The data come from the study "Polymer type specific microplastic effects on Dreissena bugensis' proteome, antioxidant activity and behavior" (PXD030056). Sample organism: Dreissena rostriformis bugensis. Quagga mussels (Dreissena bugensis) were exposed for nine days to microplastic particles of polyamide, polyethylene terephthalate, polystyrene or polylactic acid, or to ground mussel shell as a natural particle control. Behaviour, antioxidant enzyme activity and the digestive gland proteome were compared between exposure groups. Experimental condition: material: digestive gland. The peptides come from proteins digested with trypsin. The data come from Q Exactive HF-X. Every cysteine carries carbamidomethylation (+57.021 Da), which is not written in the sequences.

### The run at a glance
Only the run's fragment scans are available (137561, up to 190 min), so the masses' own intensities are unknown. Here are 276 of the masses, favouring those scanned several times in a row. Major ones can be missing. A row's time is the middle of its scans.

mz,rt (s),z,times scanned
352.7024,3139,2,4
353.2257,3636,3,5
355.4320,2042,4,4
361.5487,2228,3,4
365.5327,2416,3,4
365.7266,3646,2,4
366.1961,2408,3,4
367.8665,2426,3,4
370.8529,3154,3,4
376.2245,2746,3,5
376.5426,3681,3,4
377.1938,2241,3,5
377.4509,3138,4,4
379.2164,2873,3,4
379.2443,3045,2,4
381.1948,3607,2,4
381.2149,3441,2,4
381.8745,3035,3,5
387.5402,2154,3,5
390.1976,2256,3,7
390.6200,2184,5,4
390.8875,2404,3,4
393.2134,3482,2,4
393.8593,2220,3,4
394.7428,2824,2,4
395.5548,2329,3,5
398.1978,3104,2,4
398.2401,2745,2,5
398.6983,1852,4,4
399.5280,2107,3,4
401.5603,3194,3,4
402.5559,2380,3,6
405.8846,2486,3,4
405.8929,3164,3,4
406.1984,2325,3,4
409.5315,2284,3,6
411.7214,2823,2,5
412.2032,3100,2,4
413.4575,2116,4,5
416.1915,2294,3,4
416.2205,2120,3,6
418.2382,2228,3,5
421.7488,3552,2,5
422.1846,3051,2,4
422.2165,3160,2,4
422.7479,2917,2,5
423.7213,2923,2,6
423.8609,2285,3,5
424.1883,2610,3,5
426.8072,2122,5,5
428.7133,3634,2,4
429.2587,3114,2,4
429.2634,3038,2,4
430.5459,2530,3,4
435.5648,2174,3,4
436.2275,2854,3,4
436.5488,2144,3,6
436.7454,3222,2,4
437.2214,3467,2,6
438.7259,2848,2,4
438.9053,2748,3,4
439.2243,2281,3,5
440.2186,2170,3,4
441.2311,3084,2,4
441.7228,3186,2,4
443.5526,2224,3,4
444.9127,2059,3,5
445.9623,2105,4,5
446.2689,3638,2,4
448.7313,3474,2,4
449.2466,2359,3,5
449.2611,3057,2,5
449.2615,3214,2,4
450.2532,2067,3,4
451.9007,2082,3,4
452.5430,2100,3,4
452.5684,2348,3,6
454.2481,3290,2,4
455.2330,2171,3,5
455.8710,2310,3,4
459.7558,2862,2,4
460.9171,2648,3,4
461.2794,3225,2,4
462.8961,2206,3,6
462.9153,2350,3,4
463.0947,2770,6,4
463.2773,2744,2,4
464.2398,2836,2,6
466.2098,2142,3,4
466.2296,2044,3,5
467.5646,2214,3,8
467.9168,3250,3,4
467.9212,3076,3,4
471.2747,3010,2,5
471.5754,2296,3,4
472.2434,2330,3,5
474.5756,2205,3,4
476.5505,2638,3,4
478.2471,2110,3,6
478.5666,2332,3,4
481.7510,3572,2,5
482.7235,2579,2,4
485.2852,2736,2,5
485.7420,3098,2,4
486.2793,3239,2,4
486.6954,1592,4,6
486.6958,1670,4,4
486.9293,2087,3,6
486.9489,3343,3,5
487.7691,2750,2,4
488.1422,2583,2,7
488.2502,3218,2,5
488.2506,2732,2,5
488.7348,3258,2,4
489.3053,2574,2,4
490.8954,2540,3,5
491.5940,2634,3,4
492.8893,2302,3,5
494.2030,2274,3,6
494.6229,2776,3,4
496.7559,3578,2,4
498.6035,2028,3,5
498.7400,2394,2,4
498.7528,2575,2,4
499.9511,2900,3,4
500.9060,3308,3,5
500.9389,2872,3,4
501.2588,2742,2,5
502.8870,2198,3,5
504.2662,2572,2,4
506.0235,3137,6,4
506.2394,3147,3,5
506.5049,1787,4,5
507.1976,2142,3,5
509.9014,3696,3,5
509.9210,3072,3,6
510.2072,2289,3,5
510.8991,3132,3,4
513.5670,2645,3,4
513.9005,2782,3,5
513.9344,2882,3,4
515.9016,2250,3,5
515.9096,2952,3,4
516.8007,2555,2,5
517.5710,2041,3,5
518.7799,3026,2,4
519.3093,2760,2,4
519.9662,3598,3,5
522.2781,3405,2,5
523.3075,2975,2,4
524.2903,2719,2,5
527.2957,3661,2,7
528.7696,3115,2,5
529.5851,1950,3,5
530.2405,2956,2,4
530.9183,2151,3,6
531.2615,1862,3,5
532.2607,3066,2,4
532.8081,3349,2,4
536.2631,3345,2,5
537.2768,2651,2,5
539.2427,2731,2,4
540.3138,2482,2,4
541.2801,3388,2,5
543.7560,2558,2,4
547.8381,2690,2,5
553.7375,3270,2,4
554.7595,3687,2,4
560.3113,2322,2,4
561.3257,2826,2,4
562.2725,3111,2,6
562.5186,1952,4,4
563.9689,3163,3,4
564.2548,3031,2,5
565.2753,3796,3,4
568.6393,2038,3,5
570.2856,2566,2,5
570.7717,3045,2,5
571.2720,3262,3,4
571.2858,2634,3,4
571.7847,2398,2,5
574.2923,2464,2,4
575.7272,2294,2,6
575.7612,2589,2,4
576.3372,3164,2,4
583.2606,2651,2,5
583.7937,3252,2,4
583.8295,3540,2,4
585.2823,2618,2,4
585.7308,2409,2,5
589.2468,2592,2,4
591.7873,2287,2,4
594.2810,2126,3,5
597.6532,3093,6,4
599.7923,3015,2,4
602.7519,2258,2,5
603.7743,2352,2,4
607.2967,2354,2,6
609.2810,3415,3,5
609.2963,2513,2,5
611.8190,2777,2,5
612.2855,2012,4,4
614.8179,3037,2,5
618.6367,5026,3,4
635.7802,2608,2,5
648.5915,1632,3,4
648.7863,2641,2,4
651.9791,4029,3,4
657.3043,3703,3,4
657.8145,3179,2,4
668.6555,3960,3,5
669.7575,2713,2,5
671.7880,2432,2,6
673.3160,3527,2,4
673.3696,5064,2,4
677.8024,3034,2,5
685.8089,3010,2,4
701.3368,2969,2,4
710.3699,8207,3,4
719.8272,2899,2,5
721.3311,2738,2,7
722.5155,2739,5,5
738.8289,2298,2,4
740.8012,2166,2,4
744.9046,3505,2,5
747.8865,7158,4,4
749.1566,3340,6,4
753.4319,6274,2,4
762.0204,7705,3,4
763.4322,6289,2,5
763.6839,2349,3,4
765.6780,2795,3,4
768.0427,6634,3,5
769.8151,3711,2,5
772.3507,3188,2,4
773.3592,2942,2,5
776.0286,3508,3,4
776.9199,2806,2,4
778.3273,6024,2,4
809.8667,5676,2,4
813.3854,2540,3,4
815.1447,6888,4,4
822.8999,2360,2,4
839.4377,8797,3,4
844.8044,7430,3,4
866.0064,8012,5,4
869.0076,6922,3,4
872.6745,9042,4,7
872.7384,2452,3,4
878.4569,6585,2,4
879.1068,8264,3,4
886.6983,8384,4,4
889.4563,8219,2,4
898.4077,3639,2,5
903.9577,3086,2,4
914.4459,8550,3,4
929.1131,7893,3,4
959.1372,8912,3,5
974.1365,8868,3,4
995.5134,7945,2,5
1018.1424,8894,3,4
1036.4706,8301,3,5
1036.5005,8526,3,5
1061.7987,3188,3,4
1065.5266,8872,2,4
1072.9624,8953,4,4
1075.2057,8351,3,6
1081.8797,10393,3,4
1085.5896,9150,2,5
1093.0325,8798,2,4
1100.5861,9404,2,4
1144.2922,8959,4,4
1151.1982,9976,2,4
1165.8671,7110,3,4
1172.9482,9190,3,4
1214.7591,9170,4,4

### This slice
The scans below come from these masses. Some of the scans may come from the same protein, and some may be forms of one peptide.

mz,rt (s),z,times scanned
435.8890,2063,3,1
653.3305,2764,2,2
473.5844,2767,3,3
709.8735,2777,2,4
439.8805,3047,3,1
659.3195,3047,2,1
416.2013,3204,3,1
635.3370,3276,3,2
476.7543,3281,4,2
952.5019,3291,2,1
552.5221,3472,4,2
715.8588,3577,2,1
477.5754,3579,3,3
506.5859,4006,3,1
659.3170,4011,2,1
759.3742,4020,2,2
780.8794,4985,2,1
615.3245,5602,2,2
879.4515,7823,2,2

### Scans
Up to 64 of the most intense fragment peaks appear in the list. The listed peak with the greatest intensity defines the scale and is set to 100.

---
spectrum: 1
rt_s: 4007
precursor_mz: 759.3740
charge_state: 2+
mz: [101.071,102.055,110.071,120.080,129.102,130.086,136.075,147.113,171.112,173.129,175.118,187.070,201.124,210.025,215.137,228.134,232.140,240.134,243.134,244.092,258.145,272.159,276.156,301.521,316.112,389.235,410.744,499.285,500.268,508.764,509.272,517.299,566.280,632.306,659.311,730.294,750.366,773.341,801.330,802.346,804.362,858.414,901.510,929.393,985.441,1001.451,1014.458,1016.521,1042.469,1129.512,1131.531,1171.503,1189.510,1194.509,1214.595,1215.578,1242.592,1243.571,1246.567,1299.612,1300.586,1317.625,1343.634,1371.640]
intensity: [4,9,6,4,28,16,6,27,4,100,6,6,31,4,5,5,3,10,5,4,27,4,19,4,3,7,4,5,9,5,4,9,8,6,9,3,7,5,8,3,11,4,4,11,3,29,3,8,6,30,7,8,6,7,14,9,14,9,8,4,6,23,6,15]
First choice: SIADDDRIDQLEK [99%]
From: Tropomyosin (DPMN_114642, A0A9D4QRY0, Dreissena polymorpha)
Ion assignments: 147.113 -> y1, 276.156 -> y2, 389.235 -> y3, 517.299 -> y4, 901.510 -> y7, 1016.521 -> y8, 508.764 -> y8^2, 566.280 -> y9^2, 1246.567 -> y10, 1317.625 -> y11, 659.311 -> y11^2, 201.124 -> b2, 272.159 -> b3, 773.341 -> b7, 1001.451 -> b9, 1129.512 -> b10, 1242.592 -> b11, 1371.640 -> b12, 129.102 -> y1-H2O, 130.086 -> y1-NH3, 258.145 -> y2-H2O, 499.285 -> y4-H2O, 500.268 -> y4-NH3, 1299.612 -> y11-H2O, 1300.586 -> y11-NH3, 173.129 -> a2, 1214.595 -> a11, 1343.634 -> a12, 750.366 -> p-H2O^2, 187.070 -> int(AD), 215.137 -> int(LE-CO), 243.134 -> int(LE), 244.092 -> int(DQ), 101.071 -> Imm-Q, 102.055 -> Imm-E

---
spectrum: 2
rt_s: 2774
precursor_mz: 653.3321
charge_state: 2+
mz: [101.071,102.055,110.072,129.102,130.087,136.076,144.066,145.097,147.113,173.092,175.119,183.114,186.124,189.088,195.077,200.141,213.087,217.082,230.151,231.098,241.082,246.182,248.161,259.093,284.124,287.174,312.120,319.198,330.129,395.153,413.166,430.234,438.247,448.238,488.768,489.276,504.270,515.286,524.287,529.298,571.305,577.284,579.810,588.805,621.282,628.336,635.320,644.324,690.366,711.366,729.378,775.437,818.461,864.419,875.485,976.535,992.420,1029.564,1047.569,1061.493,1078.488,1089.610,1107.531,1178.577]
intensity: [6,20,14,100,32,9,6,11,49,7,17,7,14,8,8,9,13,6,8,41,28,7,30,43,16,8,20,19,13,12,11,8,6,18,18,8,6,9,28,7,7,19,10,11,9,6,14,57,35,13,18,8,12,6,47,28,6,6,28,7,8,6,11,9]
First choice: EEATGKLEEATK [99%]
From: Tropomyosin (DPMN_114642, A0A9D4QRY0, Dreissena polymorpha)
Ion assignments: 147.113 -> y1, 248.161 -> y2, 319.198 -> y3, 448.238 -> y4, 577.284 -> y5, 690.366 -> y6, 818.461 -> y7, 875.485 -> y8, 438.247 -> y8^2, 976.535 -> y9, 488.768 -> y9^2, 1047.569 -> y10, 524.287 -> y10^2, 588.805 -> y11^2, 259.093 -> b2, 330.129 -> b3, 729.378 -> b7, 129.102 -> y1-H2O, 130.087 -> y1-NH3, 230.151 -> y2-H2O, 430.234 -> y4-H2O, 1029.564 -> y10-H2O, 515.286 -> y10-H2O^2, 579.810 -> y11-H2O^2, 241.082 -> b2-H2O, 312.120 -> b3-H2O, 413.166 -> b4-H2O, 711.366 -> b7-H2O, 102.055 -> a1, 231.098 -> a2, 644.324 -> p-H2O^2, 145.097 -> int(AT-CO), 173.092 -> int(AT), 186.124 -> int(GK)

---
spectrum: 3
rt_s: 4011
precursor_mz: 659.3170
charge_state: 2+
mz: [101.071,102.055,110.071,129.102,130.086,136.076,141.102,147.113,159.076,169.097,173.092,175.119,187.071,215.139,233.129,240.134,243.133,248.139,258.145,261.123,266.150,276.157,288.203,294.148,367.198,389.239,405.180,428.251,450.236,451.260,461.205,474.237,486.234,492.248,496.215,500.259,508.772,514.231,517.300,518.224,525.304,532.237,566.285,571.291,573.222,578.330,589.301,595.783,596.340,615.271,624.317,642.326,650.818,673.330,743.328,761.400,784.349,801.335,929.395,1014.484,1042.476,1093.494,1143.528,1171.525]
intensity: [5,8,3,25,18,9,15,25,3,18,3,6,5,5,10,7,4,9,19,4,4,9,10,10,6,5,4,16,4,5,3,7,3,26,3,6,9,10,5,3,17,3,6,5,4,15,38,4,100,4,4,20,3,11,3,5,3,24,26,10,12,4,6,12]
Against scan 1, the neutral mass is about 200.11 Da lighter. The peaks in common include scan 1's y1, y2, y3, y4, y8^2 and y9^2. Moved by the same mass: that scan's b7 to 573.222 (b5 here), b9 to 801.335 (b7 here), b10 to 929.395 (b8 here), b11 to 1042.476 (b9 here), b12 to 1171.525 (b10 here).
First choice: ADDDRIDQLEK [99%]
From: Tropomyosin (DPMN_114642, A0A9D4QRY0, Dreissena polymorpha)
Ion assignments: 147.113 -> y1, 276.157 -> y2, 389.239 -> y3, 517.300 -> y4, 451.260 -> y7^2, 508.772 -> y8^2, 566.285 -> y9^2, 187.071 -> b2, 573.222 -> b5, 801.335 -> b7, 929.395 -> b8, 1042.476 -> b9, 1171.525 -> b10, 129.102 -> y1-H2O, 130.086 -> y1-NH3, 258.145 -> y2-H2O, 500.259 -> y8-NH3^2, 159.076 -> a2, 1014.484 -> a9, 1143.528 -> a10, 101.071 -> Imm-Q, 102.055 -> Imm-E

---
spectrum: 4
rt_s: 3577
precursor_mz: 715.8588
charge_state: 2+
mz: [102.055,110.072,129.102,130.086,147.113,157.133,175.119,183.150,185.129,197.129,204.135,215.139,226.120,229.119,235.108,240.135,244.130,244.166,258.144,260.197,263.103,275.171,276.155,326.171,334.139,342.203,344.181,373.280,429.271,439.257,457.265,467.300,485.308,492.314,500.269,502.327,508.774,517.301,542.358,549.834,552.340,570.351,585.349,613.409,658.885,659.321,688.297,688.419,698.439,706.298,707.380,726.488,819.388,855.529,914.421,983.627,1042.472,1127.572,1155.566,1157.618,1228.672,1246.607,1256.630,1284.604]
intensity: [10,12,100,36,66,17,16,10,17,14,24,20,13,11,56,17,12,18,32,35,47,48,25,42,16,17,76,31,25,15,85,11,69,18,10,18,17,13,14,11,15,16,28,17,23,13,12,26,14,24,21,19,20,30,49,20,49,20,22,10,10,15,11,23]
Against scan 1, the neutral mass is about 87.03 Da lighter. The peaks in common include scan 1's y1, y2, y4, y8^2 and y11^2. Shifted by that mass: scan 1's b3 to 185.129 (b2 here), b9 to 914.421 (b8 here), b10 to 1042.472 (b9 here), b11 to 1155.566 (b10 here), b12 to 1284.604 (b11 here).
First choice: IADDDRIDQLEK [99%]
From: Tropomyosin (DPMN_114642, A0A9D4QRY0, Dreissena polymorpha)
Ion assignments: 147.113 -> y1, 276.155 -> y2, 517.301 -> y4, 508.774 -> y8^2, 1246.607 -> y10, 659.321 -> y11^2, 185.129 -> b2, 914.421 -> b8, 1042.472 -> b9, 1155.566 -> b10, 1284.604 -> b11, 129.102 -> y1-H2O, 130.086 -> y1-NH3, 258.144 -> y2-H2O, 500.269 -> y4-NH3, 157.133 -> a2, 1127.572 -> a10, 102.055 -> Imm-E

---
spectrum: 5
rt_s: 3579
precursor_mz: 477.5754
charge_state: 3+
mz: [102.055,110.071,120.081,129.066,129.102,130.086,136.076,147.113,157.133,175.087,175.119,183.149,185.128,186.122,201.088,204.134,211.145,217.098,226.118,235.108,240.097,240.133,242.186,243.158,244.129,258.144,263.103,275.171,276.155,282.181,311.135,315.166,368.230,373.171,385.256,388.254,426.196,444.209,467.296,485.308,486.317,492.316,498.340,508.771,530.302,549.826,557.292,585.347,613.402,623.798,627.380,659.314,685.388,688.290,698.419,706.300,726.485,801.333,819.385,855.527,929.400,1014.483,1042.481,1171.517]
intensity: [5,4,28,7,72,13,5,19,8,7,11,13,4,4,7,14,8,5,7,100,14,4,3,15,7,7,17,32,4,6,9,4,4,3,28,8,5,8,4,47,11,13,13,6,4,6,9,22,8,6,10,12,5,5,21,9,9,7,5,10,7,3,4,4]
The same neutral mass as scan 4, in a different charge state and at about the same time. The peaks in common include that scan's b2, b9, y1, y2, y8^2 and y11^2.
First choice: IADDDRIDQLEK [90%]
From: Tropomyosin (DPMN_114642, A0A9D4QRY0, Dreissena polymorpha)
Ion assignments: 147.113 -> y1, 276.155 -> y2, 508.771 -> y8^2, 623.798 -> y10^2, 659.314 -> y11^2, 185.128 -> b2, 1042.481 -> b9, 129.102 -> y1-H2O, 130.086 -> y1-NH3, 258.144 -> y2-H2O, 157.133 -> a2, 1014.483 -> a9, 102.055 -> Imm-E

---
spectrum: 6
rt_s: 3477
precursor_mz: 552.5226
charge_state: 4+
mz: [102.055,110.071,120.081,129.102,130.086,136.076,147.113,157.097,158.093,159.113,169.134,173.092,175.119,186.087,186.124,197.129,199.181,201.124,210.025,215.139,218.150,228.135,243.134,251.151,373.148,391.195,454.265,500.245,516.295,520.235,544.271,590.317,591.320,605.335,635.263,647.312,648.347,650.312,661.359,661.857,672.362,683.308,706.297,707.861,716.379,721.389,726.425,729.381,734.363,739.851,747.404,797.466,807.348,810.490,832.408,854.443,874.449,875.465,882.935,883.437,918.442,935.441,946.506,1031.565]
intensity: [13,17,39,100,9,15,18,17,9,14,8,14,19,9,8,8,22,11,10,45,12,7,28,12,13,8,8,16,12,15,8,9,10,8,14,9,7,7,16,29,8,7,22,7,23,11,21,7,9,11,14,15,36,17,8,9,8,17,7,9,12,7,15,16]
First choice: LEEATGKLEEATKTADESER [99%]
From: Tropomyosin (DPMN_114642, A0A9D4QRY0, Dreissena polymorpha)
Ion assignments: 175.119 -> y1, 391.195 -> y3, 520.235 -> y4, 635.263 -> y5, 706.297 -> y6, 807.348 -> y7, 935.441 -> y8, 683.308 -> y12^2, 739.851 -> y13^2, 832.408 -> y15^2, 882.935 -> y16^2, 918.442 -> y17^2, 243.134 -> b2, 729.381 -> b7, 158.093 -> y1-NH3, 215.139 -> a2, 102.055 -> Imm-E, 883.437 -> y16^2 iso1

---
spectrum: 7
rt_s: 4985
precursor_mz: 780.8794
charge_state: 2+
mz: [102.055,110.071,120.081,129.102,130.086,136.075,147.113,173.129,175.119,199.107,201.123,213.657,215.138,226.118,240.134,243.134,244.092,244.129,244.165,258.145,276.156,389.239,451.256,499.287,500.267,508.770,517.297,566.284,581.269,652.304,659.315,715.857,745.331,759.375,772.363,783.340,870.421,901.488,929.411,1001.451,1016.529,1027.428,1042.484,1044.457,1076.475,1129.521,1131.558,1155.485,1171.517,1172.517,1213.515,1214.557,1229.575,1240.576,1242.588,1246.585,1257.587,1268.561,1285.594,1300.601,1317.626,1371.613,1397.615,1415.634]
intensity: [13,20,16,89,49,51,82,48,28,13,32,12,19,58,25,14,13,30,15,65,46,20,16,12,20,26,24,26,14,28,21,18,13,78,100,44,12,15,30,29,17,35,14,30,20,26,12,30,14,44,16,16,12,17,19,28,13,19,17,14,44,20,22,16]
Relative to scan 1, the neutral mass is about 43.01 Da heavier. The peaks in common include that scan's y3, y4, y8, y8^2, y9^2, y10, y11 and y11^2. Shifted by that mass: that scan's b2 to 244.129, b9 to 1044.457, b10 to 1172.517, b11 to 1285.594.
First choice: [Carbamyl]-SIADDDRIDQLEK [90%]
From: Tropomyosin (DPMN_114642, A0A9D4QRY0, Dreissena polymorpha)
Ion assignments: 147.113 -> y1, 276.156 -> y2, 389.239 -> y3, 517.297 -> y4, 451.256 -> y7^2, 1016.529 -> y8, 508.770 -> y8^2, 1131.558 -> y9, 566.284 -> y9^2, 1246.585 -> y10, 1317.626 -> y11, 659.315 -> y11^2, 715.857 -> y12^2, 244.129 -> b2, 1044.457 -> b9, 1172.517 -> b10, 1285.594 -> b11, 129.102 -> y1-H2O, 130.086 -> y1-NH3, 258.145 -> y2-H2O, 499.287 -> y4-H2O, 500.267 -> y4-NH3, 1229.575 -> y10-NH3, 1300.601 -> y11-NH3, 226.118 -> b2-H2O, 1027.428 -> b9-NH3, 1155.485 -> b10-NH3, 1268.561 -> b11-NH3, 1397.615 -> b12-NH3, 772.363 -> p-NH3^2, 215.138 -> int(LE-CO), 243.134 -> int(LE), 244.092 -> int(DQ), 102.055 -> Imm-E

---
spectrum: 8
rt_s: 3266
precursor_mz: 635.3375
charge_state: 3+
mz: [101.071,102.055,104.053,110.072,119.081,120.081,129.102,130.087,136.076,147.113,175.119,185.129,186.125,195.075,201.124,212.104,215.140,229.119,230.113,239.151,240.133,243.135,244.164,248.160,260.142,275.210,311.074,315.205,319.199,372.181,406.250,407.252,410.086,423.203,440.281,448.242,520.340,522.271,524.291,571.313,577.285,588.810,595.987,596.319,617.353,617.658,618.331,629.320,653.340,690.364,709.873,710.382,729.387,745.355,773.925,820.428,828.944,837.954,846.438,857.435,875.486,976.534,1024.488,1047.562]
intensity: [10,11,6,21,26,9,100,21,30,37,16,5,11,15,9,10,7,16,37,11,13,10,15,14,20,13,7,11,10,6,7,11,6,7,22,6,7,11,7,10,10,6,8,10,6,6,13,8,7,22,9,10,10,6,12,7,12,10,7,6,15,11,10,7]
Compared with scan 2, the neutral mass is about 598.34 Da heavier. Recurring here: that scan's y4, y5, y6, y8, y9, y10, y10^2 and y11^2. Shifted by that mass: that scan's b2 to 857.435 (b7 here).
First choice: TQQKLEEATGKLEEATK [99%]
From: Tropomyosin (DPMN_114642, A0A9D4QRY0, Dreissena polymorpha)
Ion assignments: 147.113 -> y1, 248.160 -> y2, 319.199 -> y3, 448.242 -> y4, 577.285 -> y5, 690.364 -> y6, 875.486 -> y8, 976.534 -> y9, 1047.562 -> y10, 524.291 -> y10^2, 588.810 -> y11^2, 653.340 -> y12^2, 709.873 -> y13^2, 773.925 -> y14^2, 837.954 -> y15^2, 230.113 -> b2, 857.435 -> b7, 129.102 -> y1-H2O, 130.087 -> y1-NH3, 828.944 -> y15-H2O^2, 212.104 -> b2-H2O, 710.382 -> b6-H2O, 820.428 -> b15-NH3^2, 101.071 -> Imm-Q, 102.055 -> Imm-E

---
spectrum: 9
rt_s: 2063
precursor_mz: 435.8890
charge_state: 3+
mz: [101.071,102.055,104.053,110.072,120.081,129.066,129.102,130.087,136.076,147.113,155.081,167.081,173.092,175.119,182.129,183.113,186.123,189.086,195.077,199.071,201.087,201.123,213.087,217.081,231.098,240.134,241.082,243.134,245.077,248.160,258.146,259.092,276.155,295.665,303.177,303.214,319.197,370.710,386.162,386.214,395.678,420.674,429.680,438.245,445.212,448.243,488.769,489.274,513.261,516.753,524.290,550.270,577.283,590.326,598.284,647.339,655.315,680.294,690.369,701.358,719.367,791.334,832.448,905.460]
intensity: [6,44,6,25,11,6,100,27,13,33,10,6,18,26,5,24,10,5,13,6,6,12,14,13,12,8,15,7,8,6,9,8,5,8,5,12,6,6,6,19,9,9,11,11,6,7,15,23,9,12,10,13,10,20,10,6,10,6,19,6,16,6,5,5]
The same neutral mass as scan 2, at another charge, but 12 min earlier. Shared peaks include that scan's y2, y3, y4, y5, y6, y8^2, y9^2 and y10^2.
First choice: EEATGKLEEATK [99%]
From: Tropomyosin (DPMN_114642, A0A9D4QRY0, Dreissena polymorpha)
Ion assignments: 147.113 -> y1, 248.160 -> y2, 319.197 -> y3, 448.243 -> y4, 577.283 -> y5, 690.369 -> y6, 438.245 -> y8^2, 488.769 -> y9^2, 524.290 -> y10^2, 259.092 -> b2, 129.102 -> y1-H2O, 130.087 -> y1-NH3, 241.082 -> b2-H2O, 598.284 -> b6-H2O, 102.055 -> a1, 231.098 -> a2

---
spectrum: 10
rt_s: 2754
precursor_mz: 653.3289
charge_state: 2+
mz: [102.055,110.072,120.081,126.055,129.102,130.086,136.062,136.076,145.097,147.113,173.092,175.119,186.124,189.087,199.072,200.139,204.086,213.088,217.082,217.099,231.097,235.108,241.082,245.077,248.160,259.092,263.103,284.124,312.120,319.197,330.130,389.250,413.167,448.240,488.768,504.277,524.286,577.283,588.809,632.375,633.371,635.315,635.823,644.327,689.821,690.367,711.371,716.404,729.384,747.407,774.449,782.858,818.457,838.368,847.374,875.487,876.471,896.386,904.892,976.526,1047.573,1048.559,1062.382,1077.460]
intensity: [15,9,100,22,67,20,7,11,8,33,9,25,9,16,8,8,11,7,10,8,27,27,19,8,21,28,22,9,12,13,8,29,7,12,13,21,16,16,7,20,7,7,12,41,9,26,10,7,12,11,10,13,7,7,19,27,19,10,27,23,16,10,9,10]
The same neutral mass as scan 9, in a different charge state, but 12 min later. The peaks in common include that scan's y1, y2, y3, y4, y5, y6, y9^2 and y10^2.
First choice: EEATGKLEEATK [99%]
From: Tropomyosin (DPMN_114642, A0A9D4QRY0, Dreissena polymorpha)
Ion assignments: 147.113 -> y1, 248.160 -> y2, 319.197 -> y3, 448.240 -> y4, 577.283 -> y5, 690.367 -> y6, 818.457 -> y7, 875.487 -> y8, 976.526 -> y9, 488.768 -> y9^2, 1047.573 -> y10, 524.286 -> y10^2, 588.809 -> y11^2, 259.092 -> b2, 330.130 -> b3, 729.384 -> b7, 129.102 -> y1-H2O, 130.086 -> y1-NH3, 241.082 -> b2-H2O, 312.120 -> b3-H2O, 413.167 -> b4-H2O, 711.371 -> b7-H2O, 102.055 -> a1, 231.097 -> a2, 644.327 -> p-H2O^2

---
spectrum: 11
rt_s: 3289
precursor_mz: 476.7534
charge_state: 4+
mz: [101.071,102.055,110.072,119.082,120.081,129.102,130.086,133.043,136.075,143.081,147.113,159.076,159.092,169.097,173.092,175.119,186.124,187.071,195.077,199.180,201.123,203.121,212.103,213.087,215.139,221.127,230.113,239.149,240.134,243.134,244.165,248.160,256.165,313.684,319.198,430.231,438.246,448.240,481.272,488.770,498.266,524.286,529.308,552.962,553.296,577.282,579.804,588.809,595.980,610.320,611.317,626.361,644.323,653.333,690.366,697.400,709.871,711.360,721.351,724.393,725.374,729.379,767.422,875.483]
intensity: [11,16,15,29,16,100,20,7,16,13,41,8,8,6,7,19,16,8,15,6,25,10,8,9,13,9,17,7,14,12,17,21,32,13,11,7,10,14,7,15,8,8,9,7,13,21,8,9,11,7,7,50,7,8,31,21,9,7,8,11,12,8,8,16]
The same neutral mass as scan 8, at another charge and at about the same time. Recurring here: that scan's y4, y5, y6, y8, y10^2, y11^2, y12^2 and y13^2.
First choice: TQQKLEEATGKLEEATK [99%]
From: Tropomyosin (DPMN_114642, A0A9D4QRY0, Dreissena polymorpha)
Ion assignments: 147.113 -> y1, 248.160 -> y2, 319.198 -> y3, 448.240 -> y4, 577.282 -> y5, 690.366 -> y6, 875.483 -> y8, 438.246 -> y8^2, 488.770 -> y9^2, 524.286 -> y10^2, 588.809 -> y11^2, 653.333 -> y12^2, 709.871 -> y13^2, 230.113 -> b2, 129.102 -> y1-H2O, 130.086 -> y1-NH3, 430.231 -> y4-H2O, 579.804 -> y11-H2O^2, 644.323 -> y12-H2O^2, 212.103 -> b2-H2O, 213.087 -> b2-NH3, 711.360 -> b6-NH3, 101.071 -> Imm-Q, 102.055 -> Imm-E

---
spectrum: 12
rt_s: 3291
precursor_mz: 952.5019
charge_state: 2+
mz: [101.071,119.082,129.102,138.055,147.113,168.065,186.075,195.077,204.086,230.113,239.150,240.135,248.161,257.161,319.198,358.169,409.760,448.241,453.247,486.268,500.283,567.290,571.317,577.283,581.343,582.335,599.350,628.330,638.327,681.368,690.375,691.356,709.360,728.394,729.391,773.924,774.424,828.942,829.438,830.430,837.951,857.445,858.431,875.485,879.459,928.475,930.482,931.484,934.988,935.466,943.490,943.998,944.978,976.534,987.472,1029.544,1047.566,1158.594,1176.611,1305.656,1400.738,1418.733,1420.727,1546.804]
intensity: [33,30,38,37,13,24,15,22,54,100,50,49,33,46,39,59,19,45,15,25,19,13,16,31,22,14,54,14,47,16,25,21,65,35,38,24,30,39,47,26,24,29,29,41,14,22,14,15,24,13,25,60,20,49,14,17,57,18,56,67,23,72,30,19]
Same neutral mass as scan 8, at another charge and at about the same time. Shared peaks include that scan's y4, y5, y6, y8, y9, y10, y14^2 and y15^2.
First choice: TQQKLEEATGKLEEATK [99%]
From: Tropomyosin (DPMN_114642, A0A9D4QRY0, Dreissena polymorpha)
Ion assignments: 147.113 -> y1, 248.161 -> y2, 319.198 -> y3, 448.241 -> y4, 577.283 -> y5, 690.375 -> y6, 875.485 -> y8, 976.534 -> y9, 1047.566 -> y10, 1176.611 -> y11, 1305.656 -> y12, 1418.733 -> y13, 773.924 -> y14^2, 837.951 -> y15^2, 230.113 -> b2, 358.169 -> b3, 486.268 -> b4, 599.350 -> b5, 728.394 -> b6, 857.445 -> b7, 928.475 -> b8, 879.459 -> b16^2, 129.102 -> y1-H2O, 1029.544 -> y10-H2O, 1158.594 -> y11-H2O, 1400.738 -> y13-H2O, 829.438 -> y15-NH3^2, 581.343 -> b5-H2O, 582.335 -> b5-NH3, 943.490 -> p-H2O^2, 943.998 -> p-NH3^2, 257.161 -> int(QK), 101.071 -> Imm-Q, 774.424 -> y14^2 iso1

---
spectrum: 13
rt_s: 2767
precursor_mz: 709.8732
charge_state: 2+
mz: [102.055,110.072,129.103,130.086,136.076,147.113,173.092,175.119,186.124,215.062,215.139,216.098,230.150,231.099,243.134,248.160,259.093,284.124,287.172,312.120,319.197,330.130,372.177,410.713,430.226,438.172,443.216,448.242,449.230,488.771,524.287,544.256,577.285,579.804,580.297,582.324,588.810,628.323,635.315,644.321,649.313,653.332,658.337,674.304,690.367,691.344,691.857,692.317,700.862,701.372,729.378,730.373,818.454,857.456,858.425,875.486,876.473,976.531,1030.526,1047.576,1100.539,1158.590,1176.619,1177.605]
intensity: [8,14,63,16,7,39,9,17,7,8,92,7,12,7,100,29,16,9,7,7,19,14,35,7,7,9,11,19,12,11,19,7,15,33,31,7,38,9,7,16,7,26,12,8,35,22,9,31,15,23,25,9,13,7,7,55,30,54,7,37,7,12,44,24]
Compared with scan 2, the neutral mass is about 113.08 Da heavier. The peaks in common include that scan's y6, y7, y8, y9, y9^2, y10, y10^2 and y11^2. Shifted by that mass: scan 2's b2 to 372.177 (b3 here), b3 to 443.216 (b4 here).
First choice: LEEATGKLEEATK [99%]
From: Tropomyosin (DPMN_114642, A0A9D4QRY0, Dreissena polymorpha)
Ion assignments: 147.113 -> y1, 248.160 -> y2, 319.197 -> y3, 448.242 -> y4, 577.285 -> y5, 690.367 -> y6, 818.454 -> y7, 875.486 -> y8, 976.531 -> y9, 488.771 -> y9^2, 1047.576 -> y10, 524.287 -> y10^2, 1176.619 -> y11, 588.810 -> y11^2, 653.332 -> y12^2, 243.134 -> b2, 372.177 -> b3, 443.216 -> b4, 544.256 -> b5, 729.378 -> b7, 1100.539 -> b10, 129.103 -> y1-H2O, 130.086 -> y1-NH3, 230.150 -> y2-H2O, 430.226 -> y4-H2O, 1158.590 -> y11-H2O, 579.804 -> y11-H2O^2, 580.297 -> y11-NH3^2, 644.321 -> y12-H2O^2, 215.139 -> a2, 700.862 -> p-H2O^2, 173.092 -> int(AT), 186.124 -> int(GK), 231.099 -> int(EE-CO), 259.093 -> int(EE), 287.172 -> int(TGK), 312.120 -> int(EEA-H2O), 330.130 -> int(EEA), 102.055 -> Imm-E

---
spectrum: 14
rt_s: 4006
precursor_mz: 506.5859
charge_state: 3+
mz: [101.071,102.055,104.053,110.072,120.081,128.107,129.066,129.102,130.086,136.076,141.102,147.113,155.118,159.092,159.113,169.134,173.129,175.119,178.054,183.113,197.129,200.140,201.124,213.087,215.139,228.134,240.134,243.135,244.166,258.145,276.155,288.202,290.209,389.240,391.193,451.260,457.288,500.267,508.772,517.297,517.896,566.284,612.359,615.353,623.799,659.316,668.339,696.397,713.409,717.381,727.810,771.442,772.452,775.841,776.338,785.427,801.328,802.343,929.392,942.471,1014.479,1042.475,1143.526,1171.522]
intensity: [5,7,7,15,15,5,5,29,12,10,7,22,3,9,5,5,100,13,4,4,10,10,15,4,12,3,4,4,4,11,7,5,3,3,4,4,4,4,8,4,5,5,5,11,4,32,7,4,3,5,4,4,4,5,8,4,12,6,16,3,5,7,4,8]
The same neutral mass as scan 1, in a different charge state and at about the same time. Recurring here: scan 1's b2, y1, y2, y3, y4, y8^2, y9^2 and y11^2.
First choice: SIADDDRIDQLEK [99%]
From: Tropomyosin (DPMN_114642, A0A9D4QRY0, Dreissena polymorpha)
Ion assignments: 147.113 -> y1, 276.155 -> y2, 389.240 -> y3, 517.297 -> y4, 451.260 -> y7^2, 508.772 -> y8^2, 566.284 -> y9^2, 623.799 -> y10^2, 659.316 -> y11^2, 201.124 -> b2, 129.102 -> y1-H2O, 130.086 -> y1-NH3, 258.145 -> y2-H2O, 500.267 -> y4-NH3, 183.113 -> b2-H2O, 173.129 -> a2, 244.166 -> a3, 215.139 -> int(LE-CO), 243.135 -> int(LE), 101.071 -> Imm-Q, 102.055 -> Imm-E

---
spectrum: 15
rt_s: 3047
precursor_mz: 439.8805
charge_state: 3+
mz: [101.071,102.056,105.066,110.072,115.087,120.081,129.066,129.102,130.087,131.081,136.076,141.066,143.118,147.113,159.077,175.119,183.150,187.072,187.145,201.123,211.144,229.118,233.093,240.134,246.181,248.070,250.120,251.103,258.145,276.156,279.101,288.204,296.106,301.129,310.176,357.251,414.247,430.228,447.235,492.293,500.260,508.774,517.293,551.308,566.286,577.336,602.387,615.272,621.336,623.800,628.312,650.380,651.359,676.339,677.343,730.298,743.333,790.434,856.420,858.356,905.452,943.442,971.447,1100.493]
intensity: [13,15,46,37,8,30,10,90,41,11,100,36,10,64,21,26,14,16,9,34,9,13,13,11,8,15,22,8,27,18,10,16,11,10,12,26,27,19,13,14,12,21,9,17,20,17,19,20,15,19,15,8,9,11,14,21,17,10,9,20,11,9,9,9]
Same neutral mass as scan 3, at another charge, but 16 min earlier. The peaks in common include that scan's b2, y1, y2, y4, y8^2 and y9^2.
First choice: ADDDRIDQLEK [99%]
From: Tropomyosin (DPMN_114642, A0A9D4QRY0, Dreissena polymorpha)
Ion assignments: 147.113 -> y1, 276.156 -> y2, 517.293 -> y4, 508.774 -> y8^2, 566.286 -> y9^2, 623.800 -> y10^2, 187.072 -> b2, 129.102 -> y1-H2O, 130.087 -> y1-NH3, 258.145 -> y2-H2O, 500.260 -> y8-NH3^2, 159.077 -> a2, 101.071 -> Imm-Q, 102.056 -> Imm-E

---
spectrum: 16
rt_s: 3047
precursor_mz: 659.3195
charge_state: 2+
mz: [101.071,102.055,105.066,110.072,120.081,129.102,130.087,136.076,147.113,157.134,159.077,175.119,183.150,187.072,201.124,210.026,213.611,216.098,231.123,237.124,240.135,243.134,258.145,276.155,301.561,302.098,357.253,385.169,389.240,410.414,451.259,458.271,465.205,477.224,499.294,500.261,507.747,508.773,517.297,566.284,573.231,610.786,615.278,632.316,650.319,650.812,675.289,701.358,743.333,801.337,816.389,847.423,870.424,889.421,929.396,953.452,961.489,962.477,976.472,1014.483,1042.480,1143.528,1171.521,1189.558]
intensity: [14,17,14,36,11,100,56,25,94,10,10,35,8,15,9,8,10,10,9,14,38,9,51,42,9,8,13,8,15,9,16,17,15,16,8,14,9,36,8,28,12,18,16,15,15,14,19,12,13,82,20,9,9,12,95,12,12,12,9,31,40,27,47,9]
Same neutral mass as scan 15, at another charge and at about the same time. Shared peaks include scan 15's b2, y1, y2, y4, y8^2 and y9^2.
First choice: ADDDRIDQLEK [99%]
From: Tropomyosin (DPMN_114642, A0A9D4QRY0, Dreissena polymorpha)
Ion assignments: 147.113 -> y1, 276.155 -> y2, 389.240 -> y3, 517.297 -> y4, 451.259 -> y7^2, 508.773 -> y8^2, 566.284 -> y9^2, 187.072 -> b2, 302.098 -> b3, 573.231 -> b5, 801.337 -> b7, 929.396 -> b8, 465.205 -> b8^2, 1042.480 -> b9, 1171.521 -> b10, 129.102 -> y1-H2O, 130.087 -> y1-NH3, 258.145 -> y2-H2O, 499.294 -> y4-H2O, 500.261 -> y8-NH3^2, 615.278 -> y10-NH3^2, 159.077 -> a2, 1014.483 -> a9, 1143.528 -> a10, 650.319 -> p-H2O^2, 650.812 -> p-NH3^2, 243.134 -> int(LE), 101.071 -> Imm-Q, 102.055 -> Imm-E

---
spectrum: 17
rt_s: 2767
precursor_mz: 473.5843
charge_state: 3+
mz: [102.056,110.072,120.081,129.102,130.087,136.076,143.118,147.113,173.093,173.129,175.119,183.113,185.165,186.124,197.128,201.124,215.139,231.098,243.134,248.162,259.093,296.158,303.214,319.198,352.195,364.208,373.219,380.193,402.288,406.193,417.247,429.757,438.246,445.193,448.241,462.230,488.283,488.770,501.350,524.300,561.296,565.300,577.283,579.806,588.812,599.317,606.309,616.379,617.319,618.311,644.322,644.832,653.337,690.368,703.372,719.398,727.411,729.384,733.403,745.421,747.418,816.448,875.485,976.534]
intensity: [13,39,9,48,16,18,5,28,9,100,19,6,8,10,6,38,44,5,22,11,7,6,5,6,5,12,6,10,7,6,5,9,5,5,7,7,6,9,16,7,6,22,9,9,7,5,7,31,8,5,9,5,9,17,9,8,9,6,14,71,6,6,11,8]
The same neutral mass as scan 13, in a different charge state and at about the same time. The peaks in common include scan 13's y4, y5, y6, y8, y9, y9^2, y11^2 and y12^2.
First choice: LEEATGKLEEATK [99%]
From: Tropomyosin (DPMN_114642, A0A9D4QRY0, Dreissena polymorpha)
Ion assignments: 147.113 -> y1, 248.162 -> y2, 319.198 -> y3, 448.241 -> y4, 577.283 -> y5, 690.368 -> y6, 875.485 -> y8, 438.246 -> y8^2, 976.534 -> y9, 488.770 -> y9^2, 588.812 -> y11^2, 653.337 -> y12^2, 243.134 -> b2, 729.384 -> b7, 129.102 -> y1-H2O, 130.087 -> y1-NH3, 579.806 -> y11-H2O^2, 644.322 -> y12-H2O^2, 215.139 -> a2, 102.056 -> Imm-E

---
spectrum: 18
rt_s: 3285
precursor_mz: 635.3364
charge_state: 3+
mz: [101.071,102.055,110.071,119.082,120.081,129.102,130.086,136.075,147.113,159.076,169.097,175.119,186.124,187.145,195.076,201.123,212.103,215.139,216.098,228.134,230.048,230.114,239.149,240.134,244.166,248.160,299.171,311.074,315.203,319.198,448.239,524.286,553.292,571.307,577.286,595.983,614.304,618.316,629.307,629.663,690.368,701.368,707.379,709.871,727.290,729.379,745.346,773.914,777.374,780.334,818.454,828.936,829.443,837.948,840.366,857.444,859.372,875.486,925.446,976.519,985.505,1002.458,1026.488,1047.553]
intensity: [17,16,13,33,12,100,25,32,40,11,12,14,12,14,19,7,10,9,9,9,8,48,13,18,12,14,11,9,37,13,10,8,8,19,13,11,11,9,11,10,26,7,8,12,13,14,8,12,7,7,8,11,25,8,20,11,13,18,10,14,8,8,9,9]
The same neutral mass as scan 12, at another charge and at about the same time. The peaks in common include that scan's y4, y5, y6, y8, y9, y10, y14^2 and y15^2.
First choice: TQQKLEEATGKLEEATK [99%]
From: Tropomyosin (DPMN_114642, A0A9D4QRY0, Dreissena polymorpha)
Ion assignments: 147.113 -> y1, 248.160 -> y2, 319.198 -> y3, 448.239 -> y4, 577.286 -> y5, 690.368 -> y6, 818.454 -> y7, 875.486 -> y8, 976.519 -> y9, 1047.553 -> y10, 524.286 -> y10^2, 709.871 -> y13^2, 773.914 -> y14^2, 837.948 -> y15^2, 230.114 -> b2, 857.444 -> b7, 828.936 -> b15^2, 129.102 -> y1-H2O, 130.086 -> y1-NH3, 701.368 -> y13-NH3^2, 829.443 -> y15-NH3^2, 212.103 -> b2-H2O, 629.663 -> p-NH3^3, 101.071 -> Imm-Q, 102.055 -> Imm-E

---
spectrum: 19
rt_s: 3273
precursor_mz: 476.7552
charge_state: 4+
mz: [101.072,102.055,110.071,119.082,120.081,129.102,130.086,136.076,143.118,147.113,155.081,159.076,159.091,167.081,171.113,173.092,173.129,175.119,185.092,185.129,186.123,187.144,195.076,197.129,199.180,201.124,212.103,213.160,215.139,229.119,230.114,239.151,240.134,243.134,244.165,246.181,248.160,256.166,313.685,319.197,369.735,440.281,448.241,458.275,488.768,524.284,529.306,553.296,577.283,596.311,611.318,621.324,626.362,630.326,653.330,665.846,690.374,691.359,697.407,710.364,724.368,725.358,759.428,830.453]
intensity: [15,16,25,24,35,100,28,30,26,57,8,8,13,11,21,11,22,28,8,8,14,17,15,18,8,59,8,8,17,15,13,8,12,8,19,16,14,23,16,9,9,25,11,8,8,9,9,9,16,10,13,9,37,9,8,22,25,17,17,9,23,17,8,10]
Same neutral mass as scan 8, in a different charge state and at about the same time. Recurring here: scan 8's y1, y2, y3, y4, y5, y6, y10^2 and y12^2.
First choice: TQQKLEEATGKLEEATK [99%]
From: Tropomyosin (DPMN_114642, A0A9D4QRY0, Dreissena polymorpha)
Ion assignments: 147.113 -> y1, 248.160 -> y2, 319.197 -> y3, 448.241 -> y4, 577.283 -> y5, 690.374 -> y6, 488.768 -> y9^2, 524.284 -> y10^2, 653.330 -> y12^2, 230.114 -> b2, 129.102 -> y1-H2O, 130.086 -> y1-NH3, 212.103 -> b2-H2O, 101.072 -> Imm-Q, 102.055 -> Imm-E

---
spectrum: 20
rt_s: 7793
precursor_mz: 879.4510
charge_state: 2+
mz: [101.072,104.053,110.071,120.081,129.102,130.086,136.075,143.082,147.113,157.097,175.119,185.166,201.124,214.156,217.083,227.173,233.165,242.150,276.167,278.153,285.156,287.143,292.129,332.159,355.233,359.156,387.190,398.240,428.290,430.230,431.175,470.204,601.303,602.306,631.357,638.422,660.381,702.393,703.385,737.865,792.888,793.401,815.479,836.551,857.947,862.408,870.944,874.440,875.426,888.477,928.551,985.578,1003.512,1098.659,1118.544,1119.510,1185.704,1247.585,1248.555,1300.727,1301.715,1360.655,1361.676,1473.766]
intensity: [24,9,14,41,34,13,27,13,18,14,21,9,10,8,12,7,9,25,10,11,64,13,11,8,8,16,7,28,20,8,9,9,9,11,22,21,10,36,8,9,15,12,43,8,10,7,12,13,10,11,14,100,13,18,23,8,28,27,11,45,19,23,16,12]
First choice: [Carbamyl]-IQLLEDDLDRTQQK [85%]
From: Tropomyosin (DPMN_114642, A0A9D4QRY0, Dreissena polymorpha)
Ion assignments: 147.113 -> y1, 660.381 -> y5, 1003.512 -> y8, 1118.544 -> y9, 1247.585 -> y10, 1473.766 -> y12, 157.097 -> b1, 285.156 -> b2, 398.240 -> b3, 130.086 -> y1-NH3, 129.102 -> a1, 870.944 -> p-NH3^2, 355.233 -> int(QLL), 101.072 -> Imm-Q

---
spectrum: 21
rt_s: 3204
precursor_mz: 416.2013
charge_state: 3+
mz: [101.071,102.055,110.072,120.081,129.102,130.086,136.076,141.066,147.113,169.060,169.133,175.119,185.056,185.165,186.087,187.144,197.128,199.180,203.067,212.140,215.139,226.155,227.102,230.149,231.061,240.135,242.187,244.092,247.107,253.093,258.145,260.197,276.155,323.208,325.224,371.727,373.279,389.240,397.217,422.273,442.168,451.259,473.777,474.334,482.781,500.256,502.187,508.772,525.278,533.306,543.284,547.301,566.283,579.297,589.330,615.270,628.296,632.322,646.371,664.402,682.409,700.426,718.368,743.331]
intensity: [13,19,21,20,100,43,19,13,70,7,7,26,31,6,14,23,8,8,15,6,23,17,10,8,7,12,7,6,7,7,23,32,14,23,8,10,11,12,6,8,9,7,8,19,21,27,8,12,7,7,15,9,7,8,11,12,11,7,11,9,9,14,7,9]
Against scan 3, this peptide measures about 71.04 Da lighter. Recurring here: that scan's y1, y2, y3, y7^2, y8^2 and y9^2. Moved by the same mass: scan 3's b5 to 502.187 (b4 here).
First choice: DDDRIDQLEK [99%]
From: Tropomyosin (DPMN_114642, A0A9D4QRY0, Dreissena polymorpha)
Ion assignments: 147.113 -> y1, 276.155 -> y2, 389.240 -> y3, 632.322 -> y5, 451.259 -> y7^2, 508.772 -> y8^2, 566.283 -> y9^2, 231.061 -> b2, 502.187 -> b4, 615.270 -> b5, 129.102 -> y1-H2O, 130.086 -> y1-NH3, 258.145 -> y2-H2O, 500.256 -> y8-NH3^2, 203.067 -> a2, 101.071 -> Imm-Q, 102.055 -> Imm-E

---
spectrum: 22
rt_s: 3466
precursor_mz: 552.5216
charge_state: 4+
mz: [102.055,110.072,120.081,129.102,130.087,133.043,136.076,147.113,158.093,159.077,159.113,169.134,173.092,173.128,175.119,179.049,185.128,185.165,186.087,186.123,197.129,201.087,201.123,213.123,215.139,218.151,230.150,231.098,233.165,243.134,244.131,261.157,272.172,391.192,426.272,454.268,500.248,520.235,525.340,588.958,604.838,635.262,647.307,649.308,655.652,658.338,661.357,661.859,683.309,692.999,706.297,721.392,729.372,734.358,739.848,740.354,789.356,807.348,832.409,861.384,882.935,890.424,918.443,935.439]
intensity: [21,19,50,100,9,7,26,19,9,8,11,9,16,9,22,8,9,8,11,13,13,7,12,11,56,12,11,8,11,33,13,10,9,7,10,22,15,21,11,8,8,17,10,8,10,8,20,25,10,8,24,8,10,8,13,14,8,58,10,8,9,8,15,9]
The same precursor as scan 6 and at about the same time. Recurring here: that scan's y6, y7, y8, y12^2, y13^2, y15^2, y16^2 and y17^2.
First choice: LEEATGKLEEATKTADESER [99%]
From: Tropomyosin (DPMN_114642, A0A9D4QRY0, Dreissena polymorpha)
Ion assignments: 175.119 -> y1, 391.192 -> y3, 520.235 -> y4, 635.262 -> y5, 706.297 -> y6, 807.348 -> y7, 935.439 -> y8, 683.309 -> y12^2, 739.848 -> y13^2, 832.409 -> y15^2, 882.935 -> y16^2, 588.958 -> y16^3, 918.443 -> y17^2, 655.652 -> y18^3, 243.134 -> b2, 729.372 -> b7, 158.093 -> y1-NH3, 215.139 -> a2, 102.055 -> Imm-E, 740.354 -> y13^2 iso1

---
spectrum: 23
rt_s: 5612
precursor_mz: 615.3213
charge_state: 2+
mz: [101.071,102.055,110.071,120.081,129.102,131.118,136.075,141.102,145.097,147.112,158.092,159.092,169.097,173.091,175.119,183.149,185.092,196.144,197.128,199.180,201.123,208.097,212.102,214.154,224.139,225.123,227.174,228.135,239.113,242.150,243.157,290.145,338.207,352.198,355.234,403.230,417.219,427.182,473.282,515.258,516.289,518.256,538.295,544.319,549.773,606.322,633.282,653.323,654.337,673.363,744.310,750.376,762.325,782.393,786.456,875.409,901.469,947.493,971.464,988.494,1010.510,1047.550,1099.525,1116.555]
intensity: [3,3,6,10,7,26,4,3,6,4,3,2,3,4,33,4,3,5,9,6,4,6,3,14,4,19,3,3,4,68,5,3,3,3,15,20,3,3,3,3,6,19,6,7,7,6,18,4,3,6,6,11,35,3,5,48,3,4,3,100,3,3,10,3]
First choice: IQLLEDDLDR [99%]
From: Tropomyosin (DPMN_114642, A0A9D4QRY0, Dreissena polymorpha)
Ion assignments: 175.119 -> y1, 290.145 -> y2, 403.230 -> y3, 518.256 -> y4, 633.282 -> y5, 762.325 -> y6, 875.409 -> y7, 988.494 -> y8, 1116.555 -> y9, 242.150 -> b2, 355.234 -> b3, 158.092 -> y1-NH3, 744.310 -> y6-H2O, 971.464 -> y8-NH3, 1099.525 -> y9-NH3, 549.773 -> y9-H2O^2, 224.139 -> b2-H2O, 225.123 -> b2-NH3, 338.207 -> b3-NH3, 214.154 -> a2, 606.322 -> p-H2O^2, 199.180 -> int(LL-CO), 227.174 -> int(LL), 101.071 -> Imm-Q, 102.055 -> Imm-E

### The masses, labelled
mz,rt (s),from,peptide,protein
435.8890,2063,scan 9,EEATGKLEEATK,Tropomyosin (A0A9D4QRY0)
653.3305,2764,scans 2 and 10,EEATGKLEEATK,Tropomyosin (A0A9D4QRY0)
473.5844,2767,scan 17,LEEATGKLEEATK,Tropomyosin (A0A9D4QRY0)
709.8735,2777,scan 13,LEEATGKLEEATK,Tropomyosin (A0A9D4QRY0)
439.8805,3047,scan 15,ADDDRIDQLEK,Tropomyosin (A0A9D4QRY0)
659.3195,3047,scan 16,ADDDRIDQLEK,Tropomyosin (A0A9D4QRY0)
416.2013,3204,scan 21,DDDRIDQLEK,Tropomyosin (A0A9D4QRY0)
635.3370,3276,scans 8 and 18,TQQKLEEATGKLEEATK,Tropomyosin (A0A9D4QRY0)
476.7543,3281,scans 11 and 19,TQQKLEEATGKLEEATK,Tropomyosin (A0A9D4QRY0)
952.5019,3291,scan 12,TQQKLEEATGKLEEATK,Tropomyosin (A0A9D4QRY0)
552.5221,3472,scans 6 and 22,LEEATGKLEEATKTADESER,Tropomyosin (A0A9D4QRY0)
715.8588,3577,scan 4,IADDDRIDQLEK,Tropomyosin (A0A9D4QRY0)
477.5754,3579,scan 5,IADDDRIDQLEK,Tropomyosin (A0A9D4QRY0)
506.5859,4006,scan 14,SIADDDRIDQLEK,Tropomyosin (A0A9D4QRY0)
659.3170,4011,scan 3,ADDDRIDQLEK,Tropomyosin (A0A9D4QRY0)
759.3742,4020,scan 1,SIADDDRIDQLEK,Tropomyosin (A0A9D4QRY0)
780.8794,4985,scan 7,[Carbamyl]-SIADDDRIDQLEK,Tropomyosin (A0A9D4QRY0)
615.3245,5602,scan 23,IQLLEDDLDR,Tropomyosin (A0A9D4QRY0)
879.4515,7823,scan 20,[Carbamyl]-IQLLEDDLDRTQQK,Tropomyosin (A0A9D4QRY0)

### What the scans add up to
- Scans 1, 2, 3, 4, 5, 6, 7, 8, 9, 10, 11, 12, 13, 14, 15, 16, 17, 18, 19, 20, 21, 22 and 23: 10 peptides of Tropomyosin (DPMN_114642, A0A9D4QRY0, Dreissena polymorpha). These scans cover residues 92-125 and 134-146 of its 284 residues.